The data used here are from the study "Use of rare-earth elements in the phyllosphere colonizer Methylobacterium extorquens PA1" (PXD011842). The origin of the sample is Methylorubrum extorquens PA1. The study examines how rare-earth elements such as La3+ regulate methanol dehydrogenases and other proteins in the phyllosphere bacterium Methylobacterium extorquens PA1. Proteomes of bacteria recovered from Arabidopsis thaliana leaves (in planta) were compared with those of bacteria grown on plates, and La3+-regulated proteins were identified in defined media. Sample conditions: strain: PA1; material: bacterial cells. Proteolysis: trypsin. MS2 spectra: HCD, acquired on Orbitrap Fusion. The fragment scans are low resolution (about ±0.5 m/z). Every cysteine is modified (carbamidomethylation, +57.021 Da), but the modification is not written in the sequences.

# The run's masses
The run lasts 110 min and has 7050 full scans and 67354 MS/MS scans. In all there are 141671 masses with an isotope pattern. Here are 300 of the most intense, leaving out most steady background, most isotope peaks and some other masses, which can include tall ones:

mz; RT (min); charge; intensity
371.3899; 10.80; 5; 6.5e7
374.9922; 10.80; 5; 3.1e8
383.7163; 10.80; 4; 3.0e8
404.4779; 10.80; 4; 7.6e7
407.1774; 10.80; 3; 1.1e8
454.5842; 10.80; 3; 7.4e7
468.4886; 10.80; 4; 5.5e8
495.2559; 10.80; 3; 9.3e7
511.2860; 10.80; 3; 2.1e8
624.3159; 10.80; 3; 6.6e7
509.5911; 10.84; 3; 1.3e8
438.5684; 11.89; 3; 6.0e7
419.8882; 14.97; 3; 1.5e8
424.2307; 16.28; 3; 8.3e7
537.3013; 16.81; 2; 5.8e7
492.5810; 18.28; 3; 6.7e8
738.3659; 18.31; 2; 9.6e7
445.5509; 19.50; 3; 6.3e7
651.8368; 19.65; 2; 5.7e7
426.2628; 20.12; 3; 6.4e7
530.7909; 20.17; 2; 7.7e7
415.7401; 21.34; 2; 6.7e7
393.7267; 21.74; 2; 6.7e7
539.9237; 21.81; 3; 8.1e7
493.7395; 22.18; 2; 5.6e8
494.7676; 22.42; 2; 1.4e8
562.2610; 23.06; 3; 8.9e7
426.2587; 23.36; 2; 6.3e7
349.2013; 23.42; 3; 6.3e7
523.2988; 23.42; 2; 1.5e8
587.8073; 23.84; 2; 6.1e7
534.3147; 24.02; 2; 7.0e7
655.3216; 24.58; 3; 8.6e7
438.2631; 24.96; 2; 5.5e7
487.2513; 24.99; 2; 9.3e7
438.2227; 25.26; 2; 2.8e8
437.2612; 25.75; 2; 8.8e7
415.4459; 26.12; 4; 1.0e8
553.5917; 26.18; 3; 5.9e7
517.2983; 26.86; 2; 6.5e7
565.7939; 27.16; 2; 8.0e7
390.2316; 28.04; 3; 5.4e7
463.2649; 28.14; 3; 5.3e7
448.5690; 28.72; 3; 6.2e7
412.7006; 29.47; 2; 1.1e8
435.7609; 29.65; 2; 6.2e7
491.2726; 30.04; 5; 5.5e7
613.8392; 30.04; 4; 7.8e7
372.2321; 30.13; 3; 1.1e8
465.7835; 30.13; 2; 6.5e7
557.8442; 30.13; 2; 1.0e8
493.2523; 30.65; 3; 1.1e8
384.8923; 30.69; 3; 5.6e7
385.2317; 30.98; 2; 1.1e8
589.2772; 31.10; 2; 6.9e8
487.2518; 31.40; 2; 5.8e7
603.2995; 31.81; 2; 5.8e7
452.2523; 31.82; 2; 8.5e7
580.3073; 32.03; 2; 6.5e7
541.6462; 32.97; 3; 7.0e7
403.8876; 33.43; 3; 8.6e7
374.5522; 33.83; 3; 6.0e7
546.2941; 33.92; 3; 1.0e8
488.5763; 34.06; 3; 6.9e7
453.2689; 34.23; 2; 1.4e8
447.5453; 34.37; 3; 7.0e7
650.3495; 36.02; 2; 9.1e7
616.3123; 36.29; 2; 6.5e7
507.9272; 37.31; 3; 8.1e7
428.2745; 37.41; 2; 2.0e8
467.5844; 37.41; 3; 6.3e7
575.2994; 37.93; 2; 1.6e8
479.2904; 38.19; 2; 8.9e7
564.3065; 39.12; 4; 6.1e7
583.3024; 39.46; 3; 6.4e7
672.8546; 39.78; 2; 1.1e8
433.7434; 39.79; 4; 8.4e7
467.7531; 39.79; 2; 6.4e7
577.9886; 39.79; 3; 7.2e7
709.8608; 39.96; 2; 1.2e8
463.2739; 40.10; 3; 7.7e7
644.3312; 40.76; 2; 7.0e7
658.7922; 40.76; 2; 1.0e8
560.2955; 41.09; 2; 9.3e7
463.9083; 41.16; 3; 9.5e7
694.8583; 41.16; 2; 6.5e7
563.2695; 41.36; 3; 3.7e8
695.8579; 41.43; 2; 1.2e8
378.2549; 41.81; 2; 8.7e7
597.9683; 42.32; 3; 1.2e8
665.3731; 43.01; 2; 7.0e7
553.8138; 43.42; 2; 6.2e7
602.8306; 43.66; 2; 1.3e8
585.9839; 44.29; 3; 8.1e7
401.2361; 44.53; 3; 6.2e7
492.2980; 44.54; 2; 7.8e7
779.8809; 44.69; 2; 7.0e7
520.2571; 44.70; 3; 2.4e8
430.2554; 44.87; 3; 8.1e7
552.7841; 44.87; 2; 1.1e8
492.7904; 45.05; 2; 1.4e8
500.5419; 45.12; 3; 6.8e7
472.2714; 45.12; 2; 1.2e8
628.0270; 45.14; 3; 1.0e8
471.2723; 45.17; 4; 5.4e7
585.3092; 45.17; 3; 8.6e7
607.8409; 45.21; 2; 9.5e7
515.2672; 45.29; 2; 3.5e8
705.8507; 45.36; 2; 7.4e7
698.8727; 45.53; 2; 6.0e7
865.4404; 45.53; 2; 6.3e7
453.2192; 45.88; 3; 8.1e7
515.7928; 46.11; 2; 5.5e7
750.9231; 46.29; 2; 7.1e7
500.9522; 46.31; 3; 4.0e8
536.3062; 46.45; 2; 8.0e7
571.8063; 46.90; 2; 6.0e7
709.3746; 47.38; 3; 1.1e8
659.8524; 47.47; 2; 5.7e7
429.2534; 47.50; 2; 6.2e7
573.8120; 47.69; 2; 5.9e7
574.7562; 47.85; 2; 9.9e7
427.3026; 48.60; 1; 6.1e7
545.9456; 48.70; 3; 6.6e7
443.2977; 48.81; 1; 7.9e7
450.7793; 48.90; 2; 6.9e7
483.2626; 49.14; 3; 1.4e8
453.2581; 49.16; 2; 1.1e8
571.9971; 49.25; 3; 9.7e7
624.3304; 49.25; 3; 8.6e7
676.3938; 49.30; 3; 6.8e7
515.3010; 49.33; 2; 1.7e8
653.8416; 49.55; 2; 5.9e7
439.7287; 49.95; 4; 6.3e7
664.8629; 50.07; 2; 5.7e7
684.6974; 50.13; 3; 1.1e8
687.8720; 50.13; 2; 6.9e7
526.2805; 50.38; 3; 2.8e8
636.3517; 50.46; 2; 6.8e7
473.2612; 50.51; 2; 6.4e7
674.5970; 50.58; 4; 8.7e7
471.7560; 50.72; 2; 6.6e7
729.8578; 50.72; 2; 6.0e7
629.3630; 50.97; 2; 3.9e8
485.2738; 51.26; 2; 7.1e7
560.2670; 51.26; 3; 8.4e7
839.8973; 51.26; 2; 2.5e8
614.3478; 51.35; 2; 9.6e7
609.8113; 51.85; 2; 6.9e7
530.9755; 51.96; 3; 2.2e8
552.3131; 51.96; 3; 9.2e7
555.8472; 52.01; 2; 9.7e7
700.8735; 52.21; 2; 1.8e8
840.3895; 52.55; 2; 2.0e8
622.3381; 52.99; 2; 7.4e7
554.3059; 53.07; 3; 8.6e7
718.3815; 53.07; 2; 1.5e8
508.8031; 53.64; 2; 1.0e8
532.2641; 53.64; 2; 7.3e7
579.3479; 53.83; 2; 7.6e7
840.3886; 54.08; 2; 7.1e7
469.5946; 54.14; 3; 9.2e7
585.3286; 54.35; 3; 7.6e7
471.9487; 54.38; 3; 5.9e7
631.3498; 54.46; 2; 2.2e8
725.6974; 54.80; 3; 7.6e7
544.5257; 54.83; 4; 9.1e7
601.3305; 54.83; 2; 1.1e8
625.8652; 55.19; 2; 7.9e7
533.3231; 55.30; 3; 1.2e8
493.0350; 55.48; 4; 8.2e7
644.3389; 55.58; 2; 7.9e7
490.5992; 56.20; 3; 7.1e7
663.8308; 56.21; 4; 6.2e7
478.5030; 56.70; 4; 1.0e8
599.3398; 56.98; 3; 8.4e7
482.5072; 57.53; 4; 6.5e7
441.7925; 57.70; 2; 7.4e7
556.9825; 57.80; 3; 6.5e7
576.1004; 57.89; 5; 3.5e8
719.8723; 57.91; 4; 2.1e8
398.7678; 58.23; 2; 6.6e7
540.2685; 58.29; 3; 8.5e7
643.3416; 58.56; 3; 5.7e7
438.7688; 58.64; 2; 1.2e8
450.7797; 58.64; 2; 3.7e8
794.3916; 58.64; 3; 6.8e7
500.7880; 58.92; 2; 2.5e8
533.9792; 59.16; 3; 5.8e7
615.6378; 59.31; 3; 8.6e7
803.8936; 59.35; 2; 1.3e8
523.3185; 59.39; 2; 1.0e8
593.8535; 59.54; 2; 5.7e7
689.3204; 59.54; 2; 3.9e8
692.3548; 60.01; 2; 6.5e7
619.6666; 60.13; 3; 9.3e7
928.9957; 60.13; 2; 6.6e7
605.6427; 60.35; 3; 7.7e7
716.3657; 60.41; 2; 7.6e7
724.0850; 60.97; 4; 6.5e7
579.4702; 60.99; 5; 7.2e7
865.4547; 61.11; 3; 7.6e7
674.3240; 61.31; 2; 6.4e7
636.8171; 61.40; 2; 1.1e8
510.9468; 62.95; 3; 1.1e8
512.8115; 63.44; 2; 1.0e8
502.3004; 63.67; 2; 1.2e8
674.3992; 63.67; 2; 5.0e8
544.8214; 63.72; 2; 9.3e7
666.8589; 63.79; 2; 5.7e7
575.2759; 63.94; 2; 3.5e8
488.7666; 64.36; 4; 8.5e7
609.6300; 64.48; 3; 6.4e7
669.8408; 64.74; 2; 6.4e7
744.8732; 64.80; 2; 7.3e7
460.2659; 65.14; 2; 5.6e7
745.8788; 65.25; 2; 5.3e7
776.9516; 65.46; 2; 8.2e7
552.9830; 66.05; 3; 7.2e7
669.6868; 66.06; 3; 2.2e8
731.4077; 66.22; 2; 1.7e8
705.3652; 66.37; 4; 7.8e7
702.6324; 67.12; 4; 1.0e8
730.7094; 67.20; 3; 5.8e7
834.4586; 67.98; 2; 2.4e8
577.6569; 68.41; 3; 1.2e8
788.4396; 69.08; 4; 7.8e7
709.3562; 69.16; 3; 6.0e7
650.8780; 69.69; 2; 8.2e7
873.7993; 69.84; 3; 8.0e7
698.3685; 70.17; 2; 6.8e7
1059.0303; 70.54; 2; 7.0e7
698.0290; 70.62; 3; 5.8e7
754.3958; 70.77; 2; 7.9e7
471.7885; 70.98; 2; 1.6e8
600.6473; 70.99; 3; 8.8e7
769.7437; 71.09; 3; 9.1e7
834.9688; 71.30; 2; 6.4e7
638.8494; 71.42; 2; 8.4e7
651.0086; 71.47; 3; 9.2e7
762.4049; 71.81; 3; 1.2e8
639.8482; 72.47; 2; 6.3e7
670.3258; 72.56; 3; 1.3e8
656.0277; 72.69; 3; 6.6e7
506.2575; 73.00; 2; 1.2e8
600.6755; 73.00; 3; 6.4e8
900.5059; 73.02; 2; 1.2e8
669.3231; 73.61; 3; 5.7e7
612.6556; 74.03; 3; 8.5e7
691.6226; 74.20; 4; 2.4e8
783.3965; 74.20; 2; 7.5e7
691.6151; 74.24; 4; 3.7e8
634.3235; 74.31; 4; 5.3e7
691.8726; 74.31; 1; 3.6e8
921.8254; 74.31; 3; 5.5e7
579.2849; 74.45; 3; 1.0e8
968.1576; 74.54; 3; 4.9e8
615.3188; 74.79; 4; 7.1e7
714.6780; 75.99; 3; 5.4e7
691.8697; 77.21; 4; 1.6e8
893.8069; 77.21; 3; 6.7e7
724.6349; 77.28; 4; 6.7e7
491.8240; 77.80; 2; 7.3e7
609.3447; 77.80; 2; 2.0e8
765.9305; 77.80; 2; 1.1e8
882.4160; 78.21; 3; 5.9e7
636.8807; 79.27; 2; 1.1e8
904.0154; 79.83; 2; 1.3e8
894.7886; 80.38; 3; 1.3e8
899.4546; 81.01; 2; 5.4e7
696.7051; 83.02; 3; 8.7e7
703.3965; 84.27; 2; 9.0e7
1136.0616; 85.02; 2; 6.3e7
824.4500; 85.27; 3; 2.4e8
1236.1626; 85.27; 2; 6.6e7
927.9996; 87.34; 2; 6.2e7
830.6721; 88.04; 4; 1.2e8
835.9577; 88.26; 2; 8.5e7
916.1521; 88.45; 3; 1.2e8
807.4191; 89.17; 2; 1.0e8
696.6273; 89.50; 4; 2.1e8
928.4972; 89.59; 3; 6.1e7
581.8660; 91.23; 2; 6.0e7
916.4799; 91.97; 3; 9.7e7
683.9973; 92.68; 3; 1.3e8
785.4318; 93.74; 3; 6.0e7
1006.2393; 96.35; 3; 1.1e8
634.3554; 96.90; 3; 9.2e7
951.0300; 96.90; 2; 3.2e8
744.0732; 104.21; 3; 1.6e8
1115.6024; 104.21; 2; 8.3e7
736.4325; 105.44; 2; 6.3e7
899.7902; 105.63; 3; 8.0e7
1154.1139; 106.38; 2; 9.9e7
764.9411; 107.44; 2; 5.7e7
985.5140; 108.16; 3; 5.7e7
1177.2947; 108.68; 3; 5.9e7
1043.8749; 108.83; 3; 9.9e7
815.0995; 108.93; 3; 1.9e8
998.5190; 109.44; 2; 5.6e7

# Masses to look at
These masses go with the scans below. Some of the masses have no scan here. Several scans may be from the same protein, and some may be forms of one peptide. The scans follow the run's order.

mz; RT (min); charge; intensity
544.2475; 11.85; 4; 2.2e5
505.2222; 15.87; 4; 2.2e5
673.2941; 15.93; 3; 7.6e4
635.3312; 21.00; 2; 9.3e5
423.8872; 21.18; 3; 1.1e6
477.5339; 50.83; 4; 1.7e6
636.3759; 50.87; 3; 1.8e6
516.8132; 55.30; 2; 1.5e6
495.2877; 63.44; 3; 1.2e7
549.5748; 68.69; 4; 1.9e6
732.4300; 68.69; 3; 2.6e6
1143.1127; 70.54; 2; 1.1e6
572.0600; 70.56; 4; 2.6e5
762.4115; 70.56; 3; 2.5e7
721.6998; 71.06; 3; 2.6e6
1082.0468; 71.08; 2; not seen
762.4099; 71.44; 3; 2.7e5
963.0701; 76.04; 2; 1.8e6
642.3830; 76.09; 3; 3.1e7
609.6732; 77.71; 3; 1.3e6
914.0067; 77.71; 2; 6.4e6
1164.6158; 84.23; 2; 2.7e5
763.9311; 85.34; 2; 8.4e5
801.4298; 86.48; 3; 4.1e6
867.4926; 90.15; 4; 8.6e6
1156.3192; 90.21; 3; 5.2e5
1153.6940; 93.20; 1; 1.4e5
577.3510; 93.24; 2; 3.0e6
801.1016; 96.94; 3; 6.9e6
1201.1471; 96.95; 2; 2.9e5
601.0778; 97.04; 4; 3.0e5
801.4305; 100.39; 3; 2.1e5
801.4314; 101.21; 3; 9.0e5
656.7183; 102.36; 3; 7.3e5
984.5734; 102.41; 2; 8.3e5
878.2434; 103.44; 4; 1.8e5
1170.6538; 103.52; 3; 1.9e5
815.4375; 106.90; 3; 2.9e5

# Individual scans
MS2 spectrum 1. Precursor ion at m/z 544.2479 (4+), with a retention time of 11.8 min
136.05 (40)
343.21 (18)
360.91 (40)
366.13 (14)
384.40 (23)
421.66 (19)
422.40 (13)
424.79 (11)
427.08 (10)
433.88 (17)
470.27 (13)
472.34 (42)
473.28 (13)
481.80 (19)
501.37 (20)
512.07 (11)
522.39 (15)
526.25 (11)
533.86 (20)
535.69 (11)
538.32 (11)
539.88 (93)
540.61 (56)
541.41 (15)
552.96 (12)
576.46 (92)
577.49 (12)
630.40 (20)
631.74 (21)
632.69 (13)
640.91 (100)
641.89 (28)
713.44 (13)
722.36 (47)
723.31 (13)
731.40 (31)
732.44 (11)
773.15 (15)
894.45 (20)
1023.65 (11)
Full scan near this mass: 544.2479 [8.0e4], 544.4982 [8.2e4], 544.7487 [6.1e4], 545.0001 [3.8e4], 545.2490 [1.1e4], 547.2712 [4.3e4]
What each peak is: 472.34 y7++ | 576.46 y9++ +AH | 640.91 y10++ +E | 722.36 y11++ +Y | 773.15 y12++ +T | 501.37 b5 | 630.40 b6 +E | 731.40 b7 +T | 894.45 b8 +Y | 1023.65 b9 +E | 713.44 b7-H2O or y11-H2O++ | 539.88 parent-H2O++++ | 136.05 imm Y | 732.44 b7 13C
Candidates:
- ASRGEETYEAHCTSTYRR [90%]
From: DUF4440 domain-containing protein (TK0001_0502, A0A2N9AIA5, Methylorubrum extorquens)

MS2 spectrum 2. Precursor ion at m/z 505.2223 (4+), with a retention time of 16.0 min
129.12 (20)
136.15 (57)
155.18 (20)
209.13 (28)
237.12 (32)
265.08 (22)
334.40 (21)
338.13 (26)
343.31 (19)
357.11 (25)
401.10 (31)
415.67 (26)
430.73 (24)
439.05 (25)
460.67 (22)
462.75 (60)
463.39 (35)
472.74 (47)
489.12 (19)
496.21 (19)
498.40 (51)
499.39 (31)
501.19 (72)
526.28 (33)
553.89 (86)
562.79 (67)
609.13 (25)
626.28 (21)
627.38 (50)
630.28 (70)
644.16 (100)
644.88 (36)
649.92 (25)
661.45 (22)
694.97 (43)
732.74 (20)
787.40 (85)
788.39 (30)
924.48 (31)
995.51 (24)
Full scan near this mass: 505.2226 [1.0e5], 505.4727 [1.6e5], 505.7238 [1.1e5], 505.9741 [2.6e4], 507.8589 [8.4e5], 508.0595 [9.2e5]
Compared with scan 1, the neutral mass is about 156.10 Da lighter. The peaks in common include scan 1's b6. Moved by the same mass, divided by the ion's charge: that scan's y9++ to 498.40 (y8++ here), y10++ to 562.79 (y9++ here), y11++ to 644.16 (y10++ here), y12++ to 694.97 (y11++ here).
What each peak is: 338.13 y2 +YR | 526.28 y4 +ST | 627.38 y5 +T | 787.40 y6 +C | 924.48 y7 +H | 462.75 y7++ | 995.51 y8 +A | 498.40 y8++ | 562.79 y9++ +E | 644.16 y10++ +Y | 694.97 y11++ +T | 649.92 y16+++ | 630.28 b6 | 489.12 y8-H2O++ | 439.05 y3 or b8-H2O++ | 136.15 imm Y | 788.39 y6 13C
Candidates:
- ASRGEETYEAHCTSTYR [99%]
From: DUF4440 domain-containing protein (TK0001_0502, A0A2N9AIA5, Methylorubrum extorquens)

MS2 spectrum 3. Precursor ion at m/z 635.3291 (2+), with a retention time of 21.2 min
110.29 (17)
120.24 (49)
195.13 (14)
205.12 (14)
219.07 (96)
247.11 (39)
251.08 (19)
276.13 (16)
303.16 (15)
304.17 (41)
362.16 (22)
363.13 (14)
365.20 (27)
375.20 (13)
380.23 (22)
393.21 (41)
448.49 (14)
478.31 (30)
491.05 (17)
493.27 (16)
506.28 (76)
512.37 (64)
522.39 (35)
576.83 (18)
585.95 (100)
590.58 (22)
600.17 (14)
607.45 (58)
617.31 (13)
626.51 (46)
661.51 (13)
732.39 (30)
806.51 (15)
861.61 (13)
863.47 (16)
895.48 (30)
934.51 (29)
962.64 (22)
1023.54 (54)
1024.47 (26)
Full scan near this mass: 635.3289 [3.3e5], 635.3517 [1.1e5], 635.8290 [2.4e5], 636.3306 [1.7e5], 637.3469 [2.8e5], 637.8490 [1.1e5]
What each peak is: 732.39 y7 | 895.48 y8 +Y | 448.49 y8++ | 1023.54 y10 +GA | 512.37 y10++ | 585.95 y11++ +F | 247.11 b2 +VF | 304.17 b3 +G | 375.20 b4 +A | 576.83 y11-H2O++ | 219.07 a2 | 276.13 a3 | 626.51 parent-H2O++ | 120.24 imm F | 1024.47 y10 13C
Candidates:
- VFGAYAKKDEAA [99%]
From: Large ribosomal subunit protein uL10 (rplJ, A9W8N6, Methylorubrum extorquens)

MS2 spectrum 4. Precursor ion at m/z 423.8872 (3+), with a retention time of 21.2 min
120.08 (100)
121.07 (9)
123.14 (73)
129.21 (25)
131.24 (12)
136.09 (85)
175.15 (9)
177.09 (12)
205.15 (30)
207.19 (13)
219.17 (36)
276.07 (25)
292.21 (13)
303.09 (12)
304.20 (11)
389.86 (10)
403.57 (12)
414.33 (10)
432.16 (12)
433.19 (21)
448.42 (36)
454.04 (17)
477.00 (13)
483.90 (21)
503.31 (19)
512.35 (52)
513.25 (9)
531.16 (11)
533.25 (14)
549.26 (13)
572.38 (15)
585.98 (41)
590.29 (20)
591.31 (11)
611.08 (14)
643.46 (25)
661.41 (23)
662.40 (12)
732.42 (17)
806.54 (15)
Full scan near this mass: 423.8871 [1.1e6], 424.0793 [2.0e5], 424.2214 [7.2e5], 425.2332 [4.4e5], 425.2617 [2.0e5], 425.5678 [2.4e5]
The same neutral mass as scan 3, in a different charge state and at about the same time. Recurring here: that scan's y7, y8++, y10++ and y11++.
What each peak is: 533.25 y5 | 661.41 y6 +K | 732.42 y7 +A | 448.42 y8++ +Y | 483.90 y9++ +A | 512.35 y10++ +G | 585.98 y11++ +F | 433.19 b8++ | 219.17 a2 | 276.07 a3 | 120.08 imm F | 136.09 imm Y | 662.40 y6 13C
Candidates:
- VFGAYAKKDEAA [99%]
From: Large ribosomal subunit protein uL10 (rplJ, A9W8N6, Methylorubrum extorquens)

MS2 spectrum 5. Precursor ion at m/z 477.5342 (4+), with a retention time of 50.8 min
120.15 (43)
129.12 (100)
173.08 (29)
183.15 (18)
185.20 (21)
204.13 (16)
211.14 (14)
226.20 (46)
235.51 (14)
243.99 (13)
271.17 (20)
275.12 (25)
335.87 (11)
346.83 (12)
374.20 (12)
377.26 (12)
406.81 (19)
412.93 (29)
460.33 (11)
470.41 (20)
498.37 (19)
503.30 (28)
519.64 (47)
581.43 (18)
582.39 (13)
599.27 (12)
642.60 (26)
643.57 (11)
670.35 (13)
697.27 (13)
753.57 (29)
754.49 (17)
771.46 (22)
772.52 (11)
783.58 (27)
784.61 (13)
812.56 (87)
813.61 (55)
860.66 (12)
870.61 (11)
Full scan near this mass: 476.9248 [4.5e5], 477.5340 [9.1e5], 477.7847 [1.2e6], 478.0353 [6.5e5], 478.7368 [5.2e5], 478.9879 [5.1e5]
What each peak is: 204.13 y2 +GK | 275.12 y3 +A | 374.20 y4 +V | 503.30 y5 +E | 812.56 y8 +PLV | 406.81 y8++ | 519.64 y10++ +PK | 346.83 y10+++ | 498.37 b4 | 599.27 b5 +T | 670.35 b6 +A | 335.87 b6++ | 771.46 b7 +T | 870.61 b8 +V | 129.12 y1-H2O | 271.17 b2-NH3 | 581.43 b5-H2O | 772.52 b7 13C | 813.61 y8 13C
Candidates:
- MRPITATVPKPLVEVAGK [99%]
From: Putative Nucleotidyl transferase (TK0001_0900, A0A2N9AJU3, Methylorubrum extorquens)

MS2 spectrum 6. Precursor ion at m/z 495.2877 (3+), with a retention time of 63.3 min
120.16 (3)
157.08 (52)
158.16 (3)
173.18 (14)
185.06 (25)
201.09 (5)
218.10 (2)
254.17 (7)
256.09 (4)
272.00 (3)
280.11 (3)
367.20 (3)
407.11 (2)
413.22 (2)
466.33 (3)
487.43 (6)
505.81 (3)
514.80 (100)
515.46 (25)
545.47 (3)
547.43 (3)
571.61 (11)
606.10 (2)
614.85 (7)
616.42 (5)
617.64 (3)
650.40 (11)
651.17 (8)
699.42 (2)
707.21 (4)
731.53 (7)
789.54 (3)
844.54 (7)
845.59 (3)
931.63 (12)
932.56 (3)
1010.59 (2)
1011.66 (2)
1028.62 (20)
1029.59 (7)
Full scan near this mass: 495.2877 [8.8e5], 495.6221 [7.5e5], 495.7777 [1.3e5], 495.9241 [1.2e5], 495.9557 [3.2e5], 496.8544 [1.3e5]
What each peak is: 218.10 y2 +AK | 487.43 y4 +LR | 616.42 y5 +E | 731.53 y6 +D | 844.54 y7 +L | 931.63 y8 +S | 466.33 y8++ | 1028.62 y9 +P | 514.80 y9++ | 571.61 y10++ +L | 614.85 y11++ +S | 650.40 y12++ +A | 707.21 y13++ +L | 185.06 b2 +AL | 256.09 b3 +A | 201.09 y2-NH3 | 1010.59 y9-H2O | 157.08 a2 | 845.59 y7 13C | 932.56 y8 13C | 1029.59 y9 13C
Candidates:
- ALASLPSLDELRAK [99%]
From: Large ribosomal subunit protein uL10 (rplJ, A9W8N6, Methylorubrum extorquens)

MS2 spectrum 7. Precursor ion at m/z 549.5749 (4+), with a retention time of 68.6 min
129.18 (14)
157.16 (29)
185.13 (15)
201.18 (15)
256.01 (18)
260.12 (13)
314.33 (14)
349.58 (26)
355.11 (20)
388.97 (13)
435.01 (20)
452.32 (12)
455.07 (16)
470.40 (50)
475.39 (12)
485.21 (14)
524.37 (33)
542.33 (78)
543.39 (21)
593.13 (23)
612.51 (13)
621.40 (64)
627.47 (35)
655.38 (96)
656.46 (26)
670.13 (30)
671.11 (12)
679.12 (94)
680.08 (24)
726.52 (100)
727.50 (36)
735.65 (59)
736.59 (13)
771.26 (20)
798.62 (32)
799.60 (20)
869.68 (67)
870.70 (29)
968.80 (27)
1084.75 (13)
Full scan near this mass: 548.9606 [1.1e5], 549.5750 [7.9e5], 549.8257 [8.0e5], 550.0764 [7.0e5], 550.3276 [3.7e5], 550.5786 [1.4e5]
What each peak is: 260.12 y2 +LK | 470.40 y4 +PL | 798.62 y7 +SIK | 869.68 y8 +A | 593.13 y11++ +TDV | 621.40 y12++ +G | 679.12 y13++ +D | 735.65 y14++ +L | 771.26 y15++ +A | 542.33 b5 | 655.38 b6 +I | 726.52 b7 +A | 129.18 y1-H2O | 612.51 y12-H2O++ | 670.13 y13-H2O++ | 524.37 b5-H2O | 627.47 a6 | 968.80 y9 or b19++ | 543.39 b5 13C | 656.46 b6 13C | 727.50 b7 13C | 870.70 y8 13C
Candidates:
- NRLASIALDGTDVASIKPLLK [99%]
From: Large ribosomal subunit protein uL10 (rplJ, A9W8N6, Methylorubrum extorquens)

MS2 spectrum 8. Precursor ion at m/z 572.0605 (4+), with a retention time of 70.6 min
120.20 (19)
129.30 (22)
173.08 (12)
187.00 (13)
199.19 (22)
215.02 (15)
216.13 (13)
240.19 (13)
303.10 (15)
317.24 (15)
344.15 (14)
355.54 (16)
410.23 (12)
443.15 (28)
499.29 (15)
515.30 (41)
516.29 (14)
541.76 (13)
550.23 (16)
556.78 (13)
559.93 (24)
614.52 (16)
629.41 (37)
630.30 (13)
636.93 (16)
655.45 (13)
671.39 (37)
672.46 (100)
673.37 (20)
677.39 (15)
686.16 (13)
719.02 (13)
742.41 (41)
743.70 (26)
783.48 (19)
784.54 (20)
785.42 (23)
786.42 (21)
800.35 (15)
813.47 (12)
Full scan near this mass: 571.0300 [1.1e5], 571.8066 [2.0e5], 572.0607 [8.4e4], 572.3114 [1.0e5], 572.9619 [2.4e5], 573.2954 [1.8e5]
What each peak is: 515.30 y5 | 629.41 y6 +N | 742.41 y7 +L | 813.47 y8 +A | 671.39 b6 | 784.54 b7 +I | 541.76 b11++ | 677.39 b14-H2O++ | 303.10 a3 or y3 | 516.29 y5 13C | 630.30 y6 13C
Candidates:
- TNDKLVILGGAMGTTALNPDGVK [90%]
From: Large ribosomal subunit protein uL10 (rplJ, A9W8N6, Methylorubrum extorquens)

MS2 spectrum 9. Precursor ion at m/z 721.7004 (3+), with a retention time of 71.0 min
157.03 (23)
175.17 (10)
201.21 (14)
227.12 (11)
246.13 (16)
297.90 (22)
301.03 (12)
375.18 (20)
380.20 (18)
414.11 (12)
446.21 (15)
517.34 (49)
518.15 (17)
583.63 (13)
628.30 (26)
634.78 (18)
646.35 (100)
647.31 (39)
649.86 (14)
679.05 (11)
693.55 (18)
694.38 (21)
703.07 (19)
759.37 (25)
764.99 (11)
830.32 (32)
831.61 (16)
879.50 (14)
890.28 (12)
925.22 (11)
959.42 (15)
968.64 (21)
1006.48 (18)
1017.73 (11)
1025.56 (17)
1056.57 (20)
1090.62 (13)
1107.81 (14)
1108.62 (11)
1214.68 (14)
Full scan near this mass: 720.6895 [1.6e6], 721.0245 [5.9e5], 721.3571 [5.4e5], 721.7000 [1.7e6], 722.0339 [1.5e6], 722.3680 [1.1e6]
What each peak is: 175.17 y1 +R | 246.13 y2 +A | 375.18 y3 +E | 446.21 y4 +A | 517.34 y5 +A | 646.35 y6 +E | 759.37 y7 +I | 380.20 y7++ | 830.32 y8 +A | 959.42 y9 +E | 1056.57 y10 +P | 1214.68 y12 +GT | 1025.56 y19++ | 414.11 b4 | 1006.48 b9 | 703.07 b13++ | 157.03 y1-H2O | 628.30 y6-H2O | 518.15 y5 13C | 647.31 y6 13C
Candidates:
- LDGQWLHVGTPEAIEAAEAR [99%]
From: Putative Nucleotidyl transferase (TK0001_0900, A0A2N9AJU3, Methylorubrum extorquens)

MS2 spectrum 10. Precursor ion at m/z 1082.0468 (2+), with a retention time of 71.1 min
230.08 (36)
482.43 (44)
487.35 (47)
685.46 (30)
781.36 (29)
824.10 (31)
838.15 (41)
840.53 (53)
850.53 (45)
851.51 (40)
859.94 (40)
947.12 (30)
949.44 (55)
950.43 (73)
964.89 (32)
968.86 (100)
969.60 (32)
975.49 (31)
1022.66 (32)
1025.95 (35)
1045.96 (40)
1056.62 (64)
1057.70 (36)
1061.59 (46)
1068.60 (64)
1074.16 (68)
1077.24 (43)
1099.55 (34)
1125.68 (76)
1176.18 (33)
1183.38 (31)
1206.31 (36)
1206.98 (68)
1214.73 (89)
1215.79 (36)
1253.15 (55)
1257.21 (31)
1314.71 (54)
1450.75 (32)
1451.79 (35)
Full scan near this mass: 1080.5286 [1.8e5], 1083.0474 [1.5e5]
Same neutral mass as scan 9, at another charge and at about the same time. Shared peaks include that scan's y10, y12 and y19++.
What each peak is: 1056.62 y10 | 1214.73 y12 +GT | 1450.75 y14 +HV | 1025.95 y19++ | 850.53 b7 | 949.44 b8 +V | 824.10 b15++ | 685.46 a6 | 1057.70 y10 13C | 1215.79 y12 13C | 1451.79 y14 13C
Candidates:
- LDGQWLHVGTPEAIEAAEAR [90%]
From: Putative Nucleotidyl transferase (TK0001_0900, A0A2N9AJU3, Methylorubrum extorquens)

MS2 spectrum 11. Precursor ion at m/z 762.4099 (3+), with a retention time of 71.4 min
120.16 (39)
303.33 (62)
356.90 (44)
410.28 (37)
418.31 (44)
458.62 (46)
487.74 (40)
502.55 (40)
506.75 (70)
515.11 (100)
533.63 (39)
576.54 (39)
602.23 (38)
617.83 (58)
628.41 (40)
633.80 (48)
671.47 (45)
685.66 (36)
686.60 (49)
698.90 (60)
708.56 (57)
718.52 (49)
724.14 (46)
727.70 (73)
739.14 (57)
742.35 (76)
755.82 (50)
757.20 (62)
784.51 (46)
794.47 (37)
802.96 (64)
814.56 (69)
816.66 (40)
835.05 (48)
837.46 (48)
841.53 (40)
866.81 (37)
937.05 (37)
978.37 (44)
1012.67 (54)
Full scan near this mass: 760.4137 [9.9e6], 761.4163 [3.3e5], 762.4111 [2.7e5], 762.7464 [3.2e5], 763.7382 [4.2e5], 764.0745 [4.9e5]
The same neutral mass as scan 8, in a different charge state. The peaks in common include that scan's b6, b7, y5 and y7.
What each peak is: 303.33 y3 +GVK | 418.31 y4 +D | 515.11 y5 +P | 742.35 y7 +LN | 602.23 y12++ | 978.37 y20++ | 671.47 b6 | 784.51 b7 +I | 686.60 b14++
Candidates:
- TNDKLVILGGAMGTTALNPDGVK [90%]
From: Large ribosomal subunit protein uL10 (rplJ, A9W8N6, Methylorubrum extorquens)

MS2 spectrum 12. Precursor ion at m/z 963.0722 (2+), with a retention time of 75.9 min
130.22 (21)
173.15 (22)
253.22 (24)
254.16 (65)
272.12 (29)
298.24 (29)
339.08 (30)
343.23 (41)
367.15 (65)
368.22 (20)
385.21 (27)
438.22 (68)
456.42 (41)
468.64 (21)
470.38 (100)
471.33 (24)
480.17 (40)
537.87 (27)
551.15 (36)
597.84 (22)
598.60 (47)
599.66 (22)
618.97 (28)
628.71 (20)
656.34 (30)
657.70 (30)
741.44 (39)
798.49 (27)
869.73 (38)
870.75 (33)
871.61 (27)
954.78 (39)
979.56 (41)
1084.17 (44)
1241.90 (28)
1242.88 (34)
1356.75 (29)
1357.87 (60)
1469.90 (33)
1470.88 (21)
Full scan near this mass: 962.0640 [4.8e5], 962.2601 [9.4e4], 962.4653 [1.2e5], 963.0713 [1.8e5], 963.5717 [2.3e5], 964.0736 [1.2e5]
Compared with scan 7, the neutral mass is about 270.14 Da lighter. Shared peaks include scan 7's y4, y7 and y8. Moved by the same mass: scan 7's b5 to 272.12 (b3 here), b6 to 385.21 (b4 here), b7 to 456.42 (b5 here).
What each peak is: 470.38 y4 | 598.60 y5 +K | 798.49 y7 +SI | 869.73 y8 +A | 1241.90 y12 | 1356.75 y13 +D | 1469.90 y14 +L | 272.12 b3 +LAS | 385.21 b4 +I | 456.42 b5 +A | 741.44 b8 +LDG | 130.22 y1-NH3 | 254.16 b3-H2O | 367.15 b4-H2O | 438.22 b5-H2O | 656.34 a7 | 368.22 b4-H2O 13C | 471.33 y4 13C | 599.66 y5 13C | 1470.88 y14 13C
Candidates:
- LASIALDGTDVASIKPLLK [99%]
From: Large ribosomal subunit protein uL10 (rplJ, A9W8N6, Methylorubrum extorquens)

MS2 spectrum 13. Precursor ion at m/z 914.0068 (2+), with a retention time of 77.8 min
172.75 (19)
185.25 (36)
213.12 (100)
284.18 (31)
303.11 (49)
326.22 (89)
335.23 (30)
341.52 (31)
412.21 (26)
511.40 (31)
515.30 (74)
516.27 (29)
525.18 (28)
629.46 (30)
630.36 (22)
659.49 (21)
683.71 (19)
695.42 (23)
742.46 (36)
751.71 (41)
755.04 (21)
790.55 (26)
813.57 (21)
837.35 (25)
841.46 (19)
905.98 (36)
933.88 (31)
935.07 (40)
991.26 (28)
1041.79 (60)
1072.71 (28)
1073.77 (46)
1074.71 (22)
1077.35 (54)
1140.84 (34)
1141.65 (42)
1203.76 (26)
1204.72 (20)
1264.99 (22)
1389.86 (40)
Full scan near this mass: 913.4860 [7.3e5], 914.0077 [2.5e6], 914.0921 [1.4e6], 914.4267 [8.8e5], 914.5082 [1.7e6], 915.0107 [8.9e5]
Against scan 11, this peptide measures about 458.21 Da lighter. Shared peaks include that scan's y3, y5 and y7. Shifted by that mass: that scan's b6 to 213.12 (b2 here), b7 to 326.22 (b3 here).
What each peak is: 303.11 y3 +GVK | 515.30 y5 +PD | 629.46 y6 +N | 742.46 y7 +L | 813.57 y8 +A | 1072.71 y11 +GTT | 1203.76 y12 +M | 751.71 y16++ | 213.12 b2 +LV | 326.22 b3 +I | 185.25 a2 | 905.98 parent-NH3++ | 516.27 y5 13C | 1204.72 y12 13C
Candidates:
- LVILGGAMGTTALNPDGVK [99%]
From: Large ribosomal subunit protein uL10 (rplJ, A9W8N6, Methylorubrum extorquens)

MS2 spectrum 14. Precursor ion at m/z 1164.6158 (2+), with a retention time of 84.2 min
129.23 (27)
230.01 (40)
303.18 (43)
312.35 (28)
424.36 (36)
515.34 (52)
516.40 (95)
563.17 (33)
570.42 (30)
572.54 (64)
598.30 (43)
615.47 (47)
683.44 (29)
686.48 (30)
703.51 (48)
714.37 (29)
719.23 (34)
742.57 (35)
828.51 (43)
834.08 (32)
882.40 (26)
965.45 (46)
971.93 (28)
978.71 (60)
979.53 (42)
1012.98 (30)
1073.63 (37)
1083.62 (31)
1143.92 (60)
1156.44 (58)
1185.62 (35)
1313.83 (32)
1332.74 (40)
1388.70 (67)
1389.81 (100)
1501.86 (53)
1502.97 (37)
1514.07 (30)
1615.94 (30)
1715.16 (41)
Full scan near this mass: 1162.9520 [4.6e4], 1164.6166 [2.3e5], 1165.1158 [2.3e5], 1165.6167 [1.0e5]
What each peak is: -
Candidates: no confident match

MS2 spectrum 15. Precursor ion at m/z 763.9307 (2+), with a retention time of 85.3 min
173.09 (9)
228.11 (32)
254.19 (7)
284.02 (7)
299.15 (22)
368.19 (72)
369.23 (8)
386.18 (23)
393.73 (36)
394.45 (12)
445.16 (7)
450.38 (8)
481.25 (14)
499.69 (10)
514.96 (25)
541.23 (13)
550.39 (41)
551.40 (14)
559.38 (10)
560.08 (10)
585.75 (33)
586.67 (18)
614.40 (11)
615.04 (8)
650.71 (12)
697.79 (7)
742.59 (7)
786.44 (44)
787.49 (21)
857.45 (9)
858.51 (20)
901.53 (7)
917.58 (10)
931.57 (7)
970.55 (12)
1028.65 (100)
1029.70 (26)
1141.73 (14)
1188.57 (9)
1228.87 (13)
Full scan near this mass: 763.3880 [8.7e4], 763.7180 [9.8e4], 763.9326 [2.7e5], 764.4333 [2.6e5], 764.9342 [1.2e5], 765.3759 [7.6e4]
What each peak is: 931.57 y8 | 1028.65 y9 +P | 514.96 y9++ | 1141.73 y10 +L | 1228.87 y11 +S | 615.04 y11++ | 650.71 y12++ +A | 228.11 b2 +[Carbamyl]-AL | 299.15 b3 +A | 386.18 b4 +S | 368.19 b4-H2O | 481.25 b5-H2O | 369.23 b4-H2O 13C | 1029.70 y9 13C
Candidates:
- [Carbamyl]-ALASLPSLDELRAK [35%]
- anything else [65%]
From: Large ribosomal subunit protein uL10 (rplJ, A9W8N6, Methylorubrum extorquens), if the peptide is right

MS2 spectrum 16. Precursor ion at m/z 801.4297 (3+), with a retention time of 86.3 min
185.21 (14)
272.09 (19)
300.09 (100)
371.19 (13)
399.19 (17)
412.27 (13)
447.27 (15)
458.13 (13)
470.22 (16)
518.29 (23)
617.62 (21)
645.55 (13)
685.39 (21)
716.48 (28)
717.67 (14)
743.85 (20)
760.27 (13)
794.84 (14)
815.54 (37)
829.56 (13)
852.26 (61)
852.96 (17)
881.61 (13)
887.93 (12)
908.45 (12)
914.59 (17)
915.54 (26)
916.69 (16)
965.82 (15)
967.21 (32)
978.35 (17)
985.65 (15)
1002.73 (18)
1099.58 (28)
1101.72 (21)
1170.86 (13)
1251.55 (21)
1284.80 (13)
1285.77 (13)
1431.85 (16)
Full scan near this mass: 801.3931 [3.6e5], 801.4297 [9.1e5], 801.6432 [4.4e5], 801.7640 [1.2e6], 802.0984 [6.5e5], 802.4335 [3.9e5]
What each peak is: 447.27 y3 +HYK | 518.29 y4 +A | 716.48 y6 +VV | 815.54 y7 +V | 914.59 y8 +V | 985.65 y9 +A | 1099.58 y10 +N | 1170.86 y11 +A | 1284.80 y12 +N | 1431.85 y13 +F | 852.26 y16++ +N[Deamidated]GV | 908.45 y17++ +L | 1002.73 y19++ +ST | 300.09 b3 +ADL | 399.19 b4 +V | 794.84 y15++ or b16++ | 717.67 y6 13C | 1285.77 y12 13C
Candidates:
- ADLVSTLN[Deamidated]GVFNANAVVVVAHYK [80%]
- ADLVSTLNGVFN[Deamidated]ANAVVVVAHYK [10%]
Positional isomers that this scan does not fully resolve.
From: Large ribosomal subunit protein uL10 (rplJ, A9W8N6, Methylorubrum extorquens)

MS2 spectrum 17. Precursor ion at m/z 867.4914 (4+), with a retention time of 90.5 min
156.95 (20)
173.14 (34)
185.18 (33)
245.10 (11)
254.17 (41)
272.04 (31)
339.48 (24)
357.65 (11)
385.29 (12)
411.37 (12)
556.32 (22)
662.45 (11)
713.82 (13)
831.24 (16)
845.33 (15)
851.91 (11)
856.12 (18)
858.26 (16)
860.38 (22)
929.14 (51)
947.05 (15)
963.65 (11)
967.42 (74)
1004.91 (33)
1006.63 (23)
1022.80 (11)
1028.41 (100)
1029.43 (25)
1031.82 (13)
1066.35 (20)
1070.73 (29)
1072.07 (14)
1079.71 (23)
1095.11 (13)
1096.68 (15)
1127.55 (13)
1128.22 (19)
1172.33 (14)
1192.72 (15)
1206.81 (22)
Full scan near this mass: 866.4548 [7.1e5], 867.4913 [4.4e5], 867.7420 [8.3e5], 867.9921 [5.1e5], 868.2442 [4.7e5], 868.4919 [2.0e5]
What each peak is: 556.32 y6 | 1079.71 y11 | 1192.72 y12 +L | 1006.63 y20++ | 1070.73 y21++ +K | 1004.91 y30+++ | 1028.41 y31+++ +A | 1066.35 y32+++ +I | 1095.11 y33+++ +S | 185.18 b2 +LA | 272.04 b3 +S | 385.29 b4 +I | 254.17 b3-H2O | 845.33 y17++ or y9 | 1127.55 b12 or y22++
Candidates:
- LASIALDGTDVASIKPLLKGPTLLAYSSDPVAAAK [90%]
From: Large ribosomal subunit protein uL10 (rplJ, A9W8N6, Methylorubrum extorquens)

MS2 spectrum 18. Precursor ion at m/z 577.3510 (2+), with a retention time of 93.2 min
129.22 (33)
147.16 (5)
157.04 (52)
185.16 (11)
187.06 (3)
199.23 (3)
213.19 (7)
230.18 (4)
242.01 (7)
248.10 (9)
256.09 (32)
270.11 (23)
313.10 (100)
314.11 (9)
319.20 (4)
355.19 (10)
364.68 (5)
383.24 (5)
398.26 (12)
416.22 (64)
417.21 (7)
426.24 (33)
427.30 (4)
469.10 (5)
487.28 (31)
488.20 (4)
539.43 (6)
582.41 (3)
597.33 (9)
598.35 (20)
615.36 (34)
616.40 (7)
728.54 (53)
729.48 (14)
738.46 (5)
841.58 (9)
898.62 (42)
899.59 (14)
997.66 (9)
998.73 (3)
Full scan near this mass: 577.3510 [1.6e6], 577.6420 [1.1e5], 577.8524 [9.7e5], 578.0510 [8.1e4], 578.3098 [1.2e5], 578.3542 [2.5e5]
What each peak is: 147.16 y1 +K | 248.10 y2 +T | 319.20 y3 +A | 416.22 y4 +P | 487.28 y5 +A | 615.36 y6 +Q | 728.54 y7 +I | 364.68 y7++ | 841.58 y8 +L | 898.62 y9 +G | 997.66 y10 +V | 157.04 b1 +[Carbamyl]-L | 256.09 b2 +V | 313.10 b3 +G | 426.24 b4 +L | 539.43 b5 +I | 738.46 b7 +QA | 230.18 y2-H2O | 597.33 y6-H2O | 598.35 y6-NH3 | 129.22 a1 or y1-H2O | 398.26 a4 or y4-H2O | 417.21 y4 13C | 427.30 b4 13C | 488.20 y5 13C | 616.40 y6 13C | 729.48 y7 13C | 899.59 y9 13C | 998.73 y10 13C
Candidates:
- [Carbamyl]-LVGLIQAPATK [90%]
From: Large ribosomal subunit protein uL10 (rplJ, A9W8N6, Methylorubrum extorquens)

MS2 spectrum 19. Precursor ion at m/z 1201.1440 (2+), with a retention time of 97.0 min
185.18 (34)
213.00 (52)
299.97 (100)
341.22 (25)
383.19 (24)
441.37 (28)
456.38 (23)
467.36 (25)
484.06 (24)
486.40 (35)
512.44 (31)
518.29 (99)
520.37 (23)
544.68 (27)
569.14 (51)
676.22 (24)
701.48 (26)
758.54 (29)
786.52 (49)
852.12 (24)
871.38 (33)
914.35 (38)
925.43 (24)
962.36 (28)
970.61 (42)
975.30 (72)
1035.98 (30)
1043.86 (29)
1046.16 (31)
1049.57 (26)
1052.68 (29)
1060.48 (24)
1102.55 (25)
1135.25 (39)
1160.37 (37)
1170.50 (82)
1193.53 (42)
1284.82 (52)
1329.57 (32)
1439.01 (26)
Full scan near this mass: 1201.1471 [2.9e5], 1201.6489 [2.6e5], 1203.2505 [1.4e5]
What each peak is: 518.29 y4 | 914.35 y8 | 1170.50 y11 +ANA | 1284.82 y12 +N | 299.97 b3 +ADL | 486.40 b5 +VS | 871.38 b9 | 970.61 b10 +V | 569.14 b6-H2O
Candidates:
- ADLVSTLNGVFNANAVVVVAHYK [90%]
From: Large ribosomal subunit protein uL10 (rplJ, A9W8N6, Methylorubrum extorquens)

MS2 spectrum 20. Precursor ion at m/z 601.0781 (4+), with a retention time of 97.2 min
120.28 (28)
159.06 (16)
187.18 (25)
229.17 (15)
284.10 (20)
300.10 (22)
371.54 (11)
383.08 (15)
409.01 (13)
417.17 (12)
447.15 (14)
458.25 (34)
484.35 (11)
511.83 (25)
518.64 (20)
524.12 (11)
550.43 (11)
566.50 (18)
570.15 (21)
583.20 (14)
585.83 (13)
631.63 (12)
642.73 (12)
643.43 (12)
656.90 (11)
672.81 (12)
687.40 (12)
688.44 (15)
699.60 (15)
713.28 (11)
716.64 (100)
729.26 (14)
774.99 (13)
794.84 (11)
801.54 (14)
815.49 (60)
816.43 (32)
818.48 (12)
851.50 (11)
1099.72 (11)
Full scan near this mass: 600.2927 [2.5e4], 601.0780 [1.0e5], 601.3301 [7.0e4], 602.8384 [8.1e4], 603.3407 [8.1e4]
What each peak is: 447.15 y3 +HYK | 815.49 y7 | 1099.72 y10 +NAV | 585.83 y11++ +A | 794.84 y15++ | 851.50 y16++ +N | 187.18 b2 +AD | 300.10 b3 +L | 159.06 a2 | 458.25 y8++ or a5 | 550.43 y10++ or b11-H2O++ | 642.73 y12++ or b13-H2O++ | 716.64 y13++ or y6 | 120.28 imm F | 816.43 y7 13C
Candidates:
- ADLVSTLNGVFNANAVVVVAHYK [99%]
From: Large ribosomal subunit protein uL10 (rplJ, A9W8N6, Methylorubrum extorquens)

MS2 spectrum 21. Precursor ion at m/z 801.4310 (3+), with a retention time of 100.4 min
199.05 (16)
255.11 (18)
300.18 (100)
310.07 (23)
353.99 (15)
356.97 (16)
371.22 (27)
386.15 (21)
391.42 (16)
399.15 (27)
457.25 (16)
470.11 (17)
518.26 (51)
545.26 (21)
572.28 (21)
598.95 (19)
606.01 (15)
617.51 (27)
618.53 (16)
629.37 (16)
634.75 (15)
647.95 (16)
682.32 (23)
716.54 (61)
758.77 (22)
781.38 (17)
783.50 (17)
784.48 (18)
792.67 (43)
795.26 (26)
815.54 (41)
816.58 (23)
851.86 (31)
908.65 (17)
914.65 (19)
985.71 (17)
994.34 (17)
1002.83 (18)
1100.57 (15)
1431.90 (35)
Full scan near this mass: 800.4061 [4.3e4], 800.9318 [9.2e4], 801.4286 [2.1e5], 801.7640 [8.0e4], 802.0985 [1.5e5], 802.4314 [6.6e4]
Compared with scan 20, this peptide measures about 0.99 Da heavier. Recurring here: scan 20's b3, y7, y15++ and y16++.
What each peak is: 310.07 y2 +YK | 518.26 y4 +AH | 617.51 y5 +V | 716.54 y6 +V | 815.54 y7 +V | 914.65 y8 +V | 985.71 y9 +A | 1100.57 y10 +N[Deamidated] | 391.42 y11+++ +A | 795.26 y15++ | 851.86 y16++ +N | 908.65 y17++ +L | 1002.83 y19++ +ST | 300.18 b3 +ADL | 399.15 b4 +V | 682.32 b7-H2O | 371.22 a4 | 816.58 y7 13C
Candidates:
- ADLVSTLNGVFNAN[Deamidated]AVVVVAHYK [55%]
- ADLVSTLN[Deamidated]GVFNANAVVVVAHYK [40%]
- ADLVSTLNGVFN[Deamidated]ANAVVVVAHYK [5%]
Positional isomers that this scan does not fully resolve.
From: Large ribosomal subunit protein uL10 (rplJ, A9W8N6, Methylorubrum extorquens)

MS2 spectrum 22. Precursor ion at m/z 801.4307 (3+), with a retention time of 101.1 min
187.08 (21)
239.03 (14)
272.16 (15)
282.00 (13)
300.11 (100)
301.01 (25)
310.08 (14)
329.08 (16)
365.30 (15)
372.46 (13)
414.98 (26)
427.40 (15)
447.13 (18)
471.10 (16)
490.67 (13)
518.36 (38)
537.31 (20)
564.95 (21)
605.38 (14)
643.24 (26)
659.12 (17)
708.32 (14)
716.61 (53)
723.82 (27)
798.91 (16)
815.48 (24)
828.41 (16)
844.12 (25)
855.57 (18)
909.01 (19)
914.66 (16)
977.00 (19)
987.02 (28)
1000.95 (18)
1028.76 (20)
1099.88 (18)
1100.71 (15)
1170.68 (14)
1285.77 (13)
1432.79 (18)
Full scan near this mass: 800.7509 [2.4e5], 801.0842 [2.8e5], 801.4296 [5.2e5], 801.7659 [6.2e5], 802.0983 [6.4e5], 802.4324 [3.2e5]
Relative to scan 20, this peptide measures about 0.99 Da heavier. Recurring here: that scan's b2, b3, y3 and y7.
What each peak is: 310.08 y2 +YK | 447.13 y3 +H | 518.36 y4 +A | 716.61 y6 +VV | 815.48 y7 +V | 914.66 y8 +V | 1170.68 y11 +ANA | 1285.77 y12 +N[Deamidated] | 1432.79 y13 +F | 187.08 b2 +AD | 300.11 b3 +L | 844.12 b17++ | 272.16 a3 | 643.24 y12++ or b13-H2O++ | 1099.88 y10 or y21-H2O++
Candidates:
- ADLVSTLNGVFN[Deamidated]ANAVVVVAHYK [75%]
- ADLVSTLNGVFNAN[Deamidated]AVVVVAHYK [15%]
- ADLVSTLN[Deamidated]GVFNANAVVVVAHYK [10%]
Positional isomers that this scan does not fully resolve.
From: Large ribosomal subunit protein uL10 (rplJ, A9W8N6, Methylorubrum extorquens)

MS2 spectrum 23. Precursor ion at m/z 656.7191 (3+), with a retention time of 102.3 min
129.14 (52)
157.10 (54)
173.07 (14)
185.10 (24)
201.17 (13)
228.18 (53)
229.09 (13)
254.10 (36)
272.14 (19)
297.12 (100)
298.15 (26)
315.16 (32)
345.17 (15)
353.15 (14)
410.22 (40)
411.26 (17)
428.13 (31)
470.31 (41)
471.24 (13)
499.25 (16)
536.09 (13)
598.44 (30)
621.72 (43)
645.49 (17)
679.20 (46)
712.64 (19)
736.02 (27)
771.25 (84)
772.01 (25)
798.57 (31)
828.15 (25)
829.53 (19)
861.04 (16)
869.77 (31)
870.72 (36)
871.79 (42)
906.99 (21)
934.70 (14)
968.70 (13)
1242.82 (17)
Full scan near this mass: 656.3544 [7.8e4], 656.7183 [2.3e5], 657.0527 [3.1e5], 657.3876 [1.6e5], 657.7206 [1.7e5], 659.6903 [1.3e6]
Relative to scan 12, this peptide measures about 43.01 Da heavier. Recurring here: that scan's y4, y5, y7 and y8. Moved by the same mass: scan 12's b3 to 315.16, b4 to 428.13, b5 to 499.25.
What each peak is: 470.31 y4 | 598.44 y5 +K | 798.57 y7 +SI | 869.77 y8 +A | 968.70 y9 +V | 621.72 y12++ +GTD | 679.20 y13++ +D | 771.25 y15++ +AL | 870.72 y17++ +SI | 906.99 y18++ +A | 157.10 b1 +[Carbamyl]-L | 228.18 b2 +A | 315.16 b3 +S | 428.13 b4 +I | 499.25 b5 +A | 297.12 b3-H2O | 410.22 b4-H2O | 129.14 a1 or y1-H2O | 471.24 y4 13C
Candidates:
- [Carbamyl]-LASIALDGTDVASIKPLLK [90%]
From: Large ribosomal subunit protein uL10 (rplJ, A9W8N6, Methylorubrum extorquens)

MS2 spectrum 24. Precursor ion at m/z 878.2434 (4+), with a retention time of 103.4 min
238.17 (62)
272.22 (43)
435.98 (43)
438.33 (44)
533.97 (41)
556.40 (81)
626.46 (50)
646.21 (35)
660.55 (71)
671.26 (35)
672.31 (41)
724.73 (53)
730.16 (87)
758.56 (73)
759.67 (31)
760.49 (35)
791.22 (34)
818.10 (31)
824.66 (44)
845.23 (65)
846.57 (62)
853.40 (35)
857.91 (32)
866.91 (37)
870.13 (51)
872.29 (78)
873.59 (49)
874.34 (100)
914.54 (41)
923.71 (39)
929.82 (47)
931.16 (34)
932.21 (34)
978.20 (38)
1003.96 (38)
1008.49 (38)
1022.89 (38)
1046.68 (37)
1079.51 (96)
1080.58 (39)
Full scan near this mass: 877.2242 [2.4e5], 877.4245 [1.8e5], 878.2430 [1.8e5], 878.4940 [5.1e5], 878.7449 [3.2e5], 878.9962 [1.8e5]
What each peak is: 556.40 y6 | 671.26 y7 +D | 758.56 y8 +S | 1008.49 y10 +YS | 1079.51 y11 +A | 866.91 y17++ | 272.22 b3 +LAS | 759.67 y8 13C | 1080.58 y11 13C
Candidates:
- LASIALDGTDVASIKPLLK[Carbamyl]GPTLLAYSSDPVAAAK [30%]
- LASIALDGTDVASIK[Carbamyl]PLLKGPTLLAYSSDPVAAAK [5%]
- anything else [65%]
Positional isomers that this scan does not fully resolve.
From: Large ribosomal subunit protein uL10 (rplJ, A9W8N6, Methylorubrum extorquens), if the peptide is right

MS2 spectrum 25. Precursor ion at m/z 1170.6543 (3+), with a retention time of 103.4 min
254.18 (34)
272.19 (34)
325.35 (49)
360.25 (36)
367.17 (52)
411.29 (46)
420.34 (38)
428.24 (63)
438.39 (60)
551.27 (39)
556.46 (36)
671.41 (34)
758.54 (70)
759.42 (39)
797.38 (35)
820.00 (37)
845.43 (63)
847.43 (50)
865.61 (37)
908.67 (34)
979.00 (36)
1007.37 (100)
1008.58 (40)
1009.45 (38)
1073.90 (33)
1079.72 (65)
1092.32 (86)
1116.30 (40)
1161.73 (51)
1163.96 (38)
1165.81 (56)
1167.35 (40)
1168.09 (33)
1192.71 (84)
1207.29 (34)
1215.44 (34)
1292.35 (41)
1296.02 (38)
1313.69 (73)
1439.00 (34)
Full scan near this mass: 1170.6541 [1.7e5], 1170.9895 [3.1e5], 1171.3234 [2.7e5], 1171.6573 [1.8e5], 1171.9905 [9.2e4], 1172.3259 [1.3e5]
What each peak is: 360.25 y4 | 556.46 y6 +PV | 671.41 y7 +D | 758.54 y8 +S | 845.43 y9 +S | 1079.72 y11 +AY | 1192.71 y12 +L | 1092.32 y21++ | 272.19 b3 +LAS | 438.39 b5-H2O | 759.42 y8 13C
Candidates:
- LASIALDGTDVASIK[Carbamyl]PLLKGPTLLAYSSDPVAAAK [20%]
- LASIALDGTDVASIKPLLK[Carbamyl]GPTLLAYSSDPVAAAK [20%]
- anything else [60%]
Positional isomers that this scan does not fully resolve.
From: Large ribosomal subunit protein uL10 (rplJ, A9W8N6, Methylorubrum extorquens), if the peptide is right

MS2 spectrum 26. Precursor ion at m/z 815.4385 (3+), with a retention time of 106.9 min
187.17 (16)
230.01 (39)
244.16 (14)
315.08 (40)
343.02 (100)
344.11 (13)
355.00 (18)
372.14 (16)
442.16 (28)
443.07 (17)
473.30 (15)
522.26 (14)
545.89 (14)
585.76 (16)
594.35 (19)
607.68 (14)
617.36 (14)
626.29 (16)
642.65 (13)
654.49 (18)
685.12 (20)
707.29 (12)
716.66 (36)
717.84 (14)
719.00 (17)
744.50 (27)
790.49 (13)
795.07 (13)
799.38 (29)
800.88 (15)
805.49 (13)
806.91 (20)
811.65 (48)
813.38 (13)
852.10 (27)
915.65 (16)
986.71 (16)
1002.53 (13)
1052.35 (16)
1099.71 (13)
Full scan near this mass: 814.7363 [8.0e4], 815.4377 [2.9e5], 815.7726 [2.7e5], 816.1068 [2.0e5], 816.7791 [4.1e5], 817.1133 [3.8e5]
What each peak is: 617.36 y5 | 1099.71 y10 | 585.76 y11++ +A | 642.65 y12++ +N | 716.66 y13++ +F | 1002.53 y19++ | 230.01 b2 +[Carbamyl]-AD | 343.02 b3 +L | 442.16 b4 +V | 315.08 a3
Candidates:
- [Carbamyl]-ADLVSTLNGVFNANAVVVVAHYK [40%]
- anything else [60%]
From: Large ribosomal subunit protein uL10 (rplJ, A9W8N6, Methylorubrum extorquens), if the peptide is right

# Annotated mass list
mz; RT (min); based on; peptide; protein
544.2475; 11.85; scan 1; ASRGEETYEAHCTSTYRR; DUF4440 domain-containing protein (A0A2N9AIA5)
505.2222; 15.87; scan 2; ASRGEETYEAHCTSTYR; DUF4440 domain-containing protein (A0A2N9AIA5)
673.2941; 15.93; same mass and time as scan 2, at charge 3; ASRGEETYEAHCTSTYR; DUF4440 domain-containing protein (A0A2N9AIA5)
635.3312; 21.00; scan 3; VFGAYAKKDEAA; rplJ
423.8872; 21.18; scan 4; VFGAYAKKDEAA; rplJ
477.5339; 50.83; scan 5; MRPITATVPKPLVEVAGK; Putative Nucleotidyl transferase (A0A2N9AJU3)
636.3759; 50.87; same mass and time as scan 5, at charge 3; MRPITATVPKPLVEVAGK; Putative Nucleotidyl transferase (A0A2N9AJU3)
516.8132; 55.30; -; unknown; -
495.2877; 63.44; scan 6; ALASLPSLDELRAK; rplJ
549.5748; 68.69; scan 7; NRLASIALDGTDVASIKPLLK; rplJ
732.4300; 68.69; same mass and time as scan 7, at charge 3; NRLASIALDGTDVASIKPLLK; rplJ
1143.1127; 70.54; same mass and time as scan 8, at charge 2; TNDKLVILGGAMGTTALNPDGVK; rplJ
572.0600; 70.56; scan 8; TNDKLVILGGAMGTTALNPDGVK; rplJ
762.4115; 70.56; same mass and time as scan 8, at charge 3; TNDKLVILGGAMGTTALNPDGVK; rplJ
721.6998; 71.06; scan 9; LDGQWLHVGTPEAIEAAEAR; Putative Nucleotidyl transferase (A0A2N9AJU3)
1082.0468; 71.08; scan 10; LDGQWLHVGTPEAIEAAEAR; Putative Nucleotidyl transferase (A0A2N9AJU3)
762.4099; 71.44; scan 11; TNDKLVILGGAMGTTALNPDGVK; rplJ
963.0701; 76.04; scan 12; LASIALDGTDVASIKPLLK; rplJ
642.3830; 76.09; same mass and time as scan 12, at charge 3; LASIALDGTDVASIKPLLK; rplJ
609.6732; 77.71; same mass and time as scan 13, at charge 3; LVILGGAMGTTALNPDGVK; rplJ
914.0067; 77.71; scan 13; LVILGGAMGTTALNPDGVK; rplJ
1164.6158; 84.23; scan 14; unknown; -
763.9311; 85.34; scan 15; [Carbamyl]-ALASLPSLDELRAK (only a guess); rplJ, if the peptide is right
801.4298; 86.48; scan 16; ADLVSTLN[Deamidated]GVFNANAVVVVAHYK (site uncertain); rplJ
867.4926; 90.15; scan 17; LASIALDGTDVASIKPLLKGPTLLAYSSDPVAAAK; rplJ
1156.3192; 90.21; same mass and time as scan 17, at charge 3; LASIALDGTDVASIKPLLKGPTLLAYSSDPVAAAK; rplJ
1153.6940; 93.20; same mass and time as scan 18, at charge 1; [Carbamyl]-LVGLIQAPATK; rplJ
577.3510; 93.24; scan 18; [Carbamyl]-LVGLIQAPATK; rplJ
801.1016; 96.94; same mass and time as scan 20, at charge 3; ADLVSTLNGVFNANAVVVVAHYK; rplJ
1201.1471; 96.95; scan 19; ADLVSTLNGVFNANAVVVVAHYK; rplJ
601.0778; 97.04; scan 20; ADLVSTLNGVFNANAVVVVAHYK; rplJ
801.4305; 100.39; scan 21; ADLVSTLNGVFNAN[Deamidated]AVVVVAHYK (site uncertain); rplJ
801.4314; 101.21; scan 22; ADLVSTLNGVFN[Deamidated]ANAVVVVAHYK (site uncertain); rplJ
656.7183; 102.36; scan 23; [Carbamyl]-LASIALDGTDVASIKPLLK; rplJ
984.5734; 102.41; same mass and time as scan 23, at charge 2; [Carbamyl]-LASIALDGTDVASIKPLLK; rplJ
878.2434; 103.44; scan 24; LASIALDGTDVASIKPLLK[Carbamyl]GPTLLAYSSDPVAAAK (only a guess); rplJ, if the peptide is right
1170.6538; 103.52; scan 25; LASIALDGTDVASIK[Carbamyl]PLLKGPTLLAYSSDPVAAAK (only a guess); rplJ, if the peptide is right
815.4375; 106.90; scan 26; [Carbamyl]-ADLVSTLNGVFNANAVVVVAHYK (only a guess); rplJ, if the peptide is right

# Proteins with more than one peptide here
- Scans 1 and 2: 2 peptides of DUF4440 domain-containing protein (TK0001_0502, A0A2N9AIA5, Methylorubrum extorquens). These scans cover residues 81-98 of its 124 residues.
- Scans 3, 4, 6, 7, 8, 11, 12, 13, 16, 17, 18, 19, 20, 21, 22 and 23: 9 peptides of Large ribosomal subunit protein uL10 (rplJ, A9W8N6, Methylorubrum extorquens). These scans cover residues 7-29, 55-91, 99-146 and 161-172 of its 172 residues. Scans 15, 24, 25 and 26 may belong here too.
- Scans 5, 9 and 10: 2 peptides of Putative Nucleotidyl transferase (TK0001_0900, A0A2N9AJU3, Methylorubrum extorquens). These scans cover residues 24-41 and 221-240 of its 248 residues.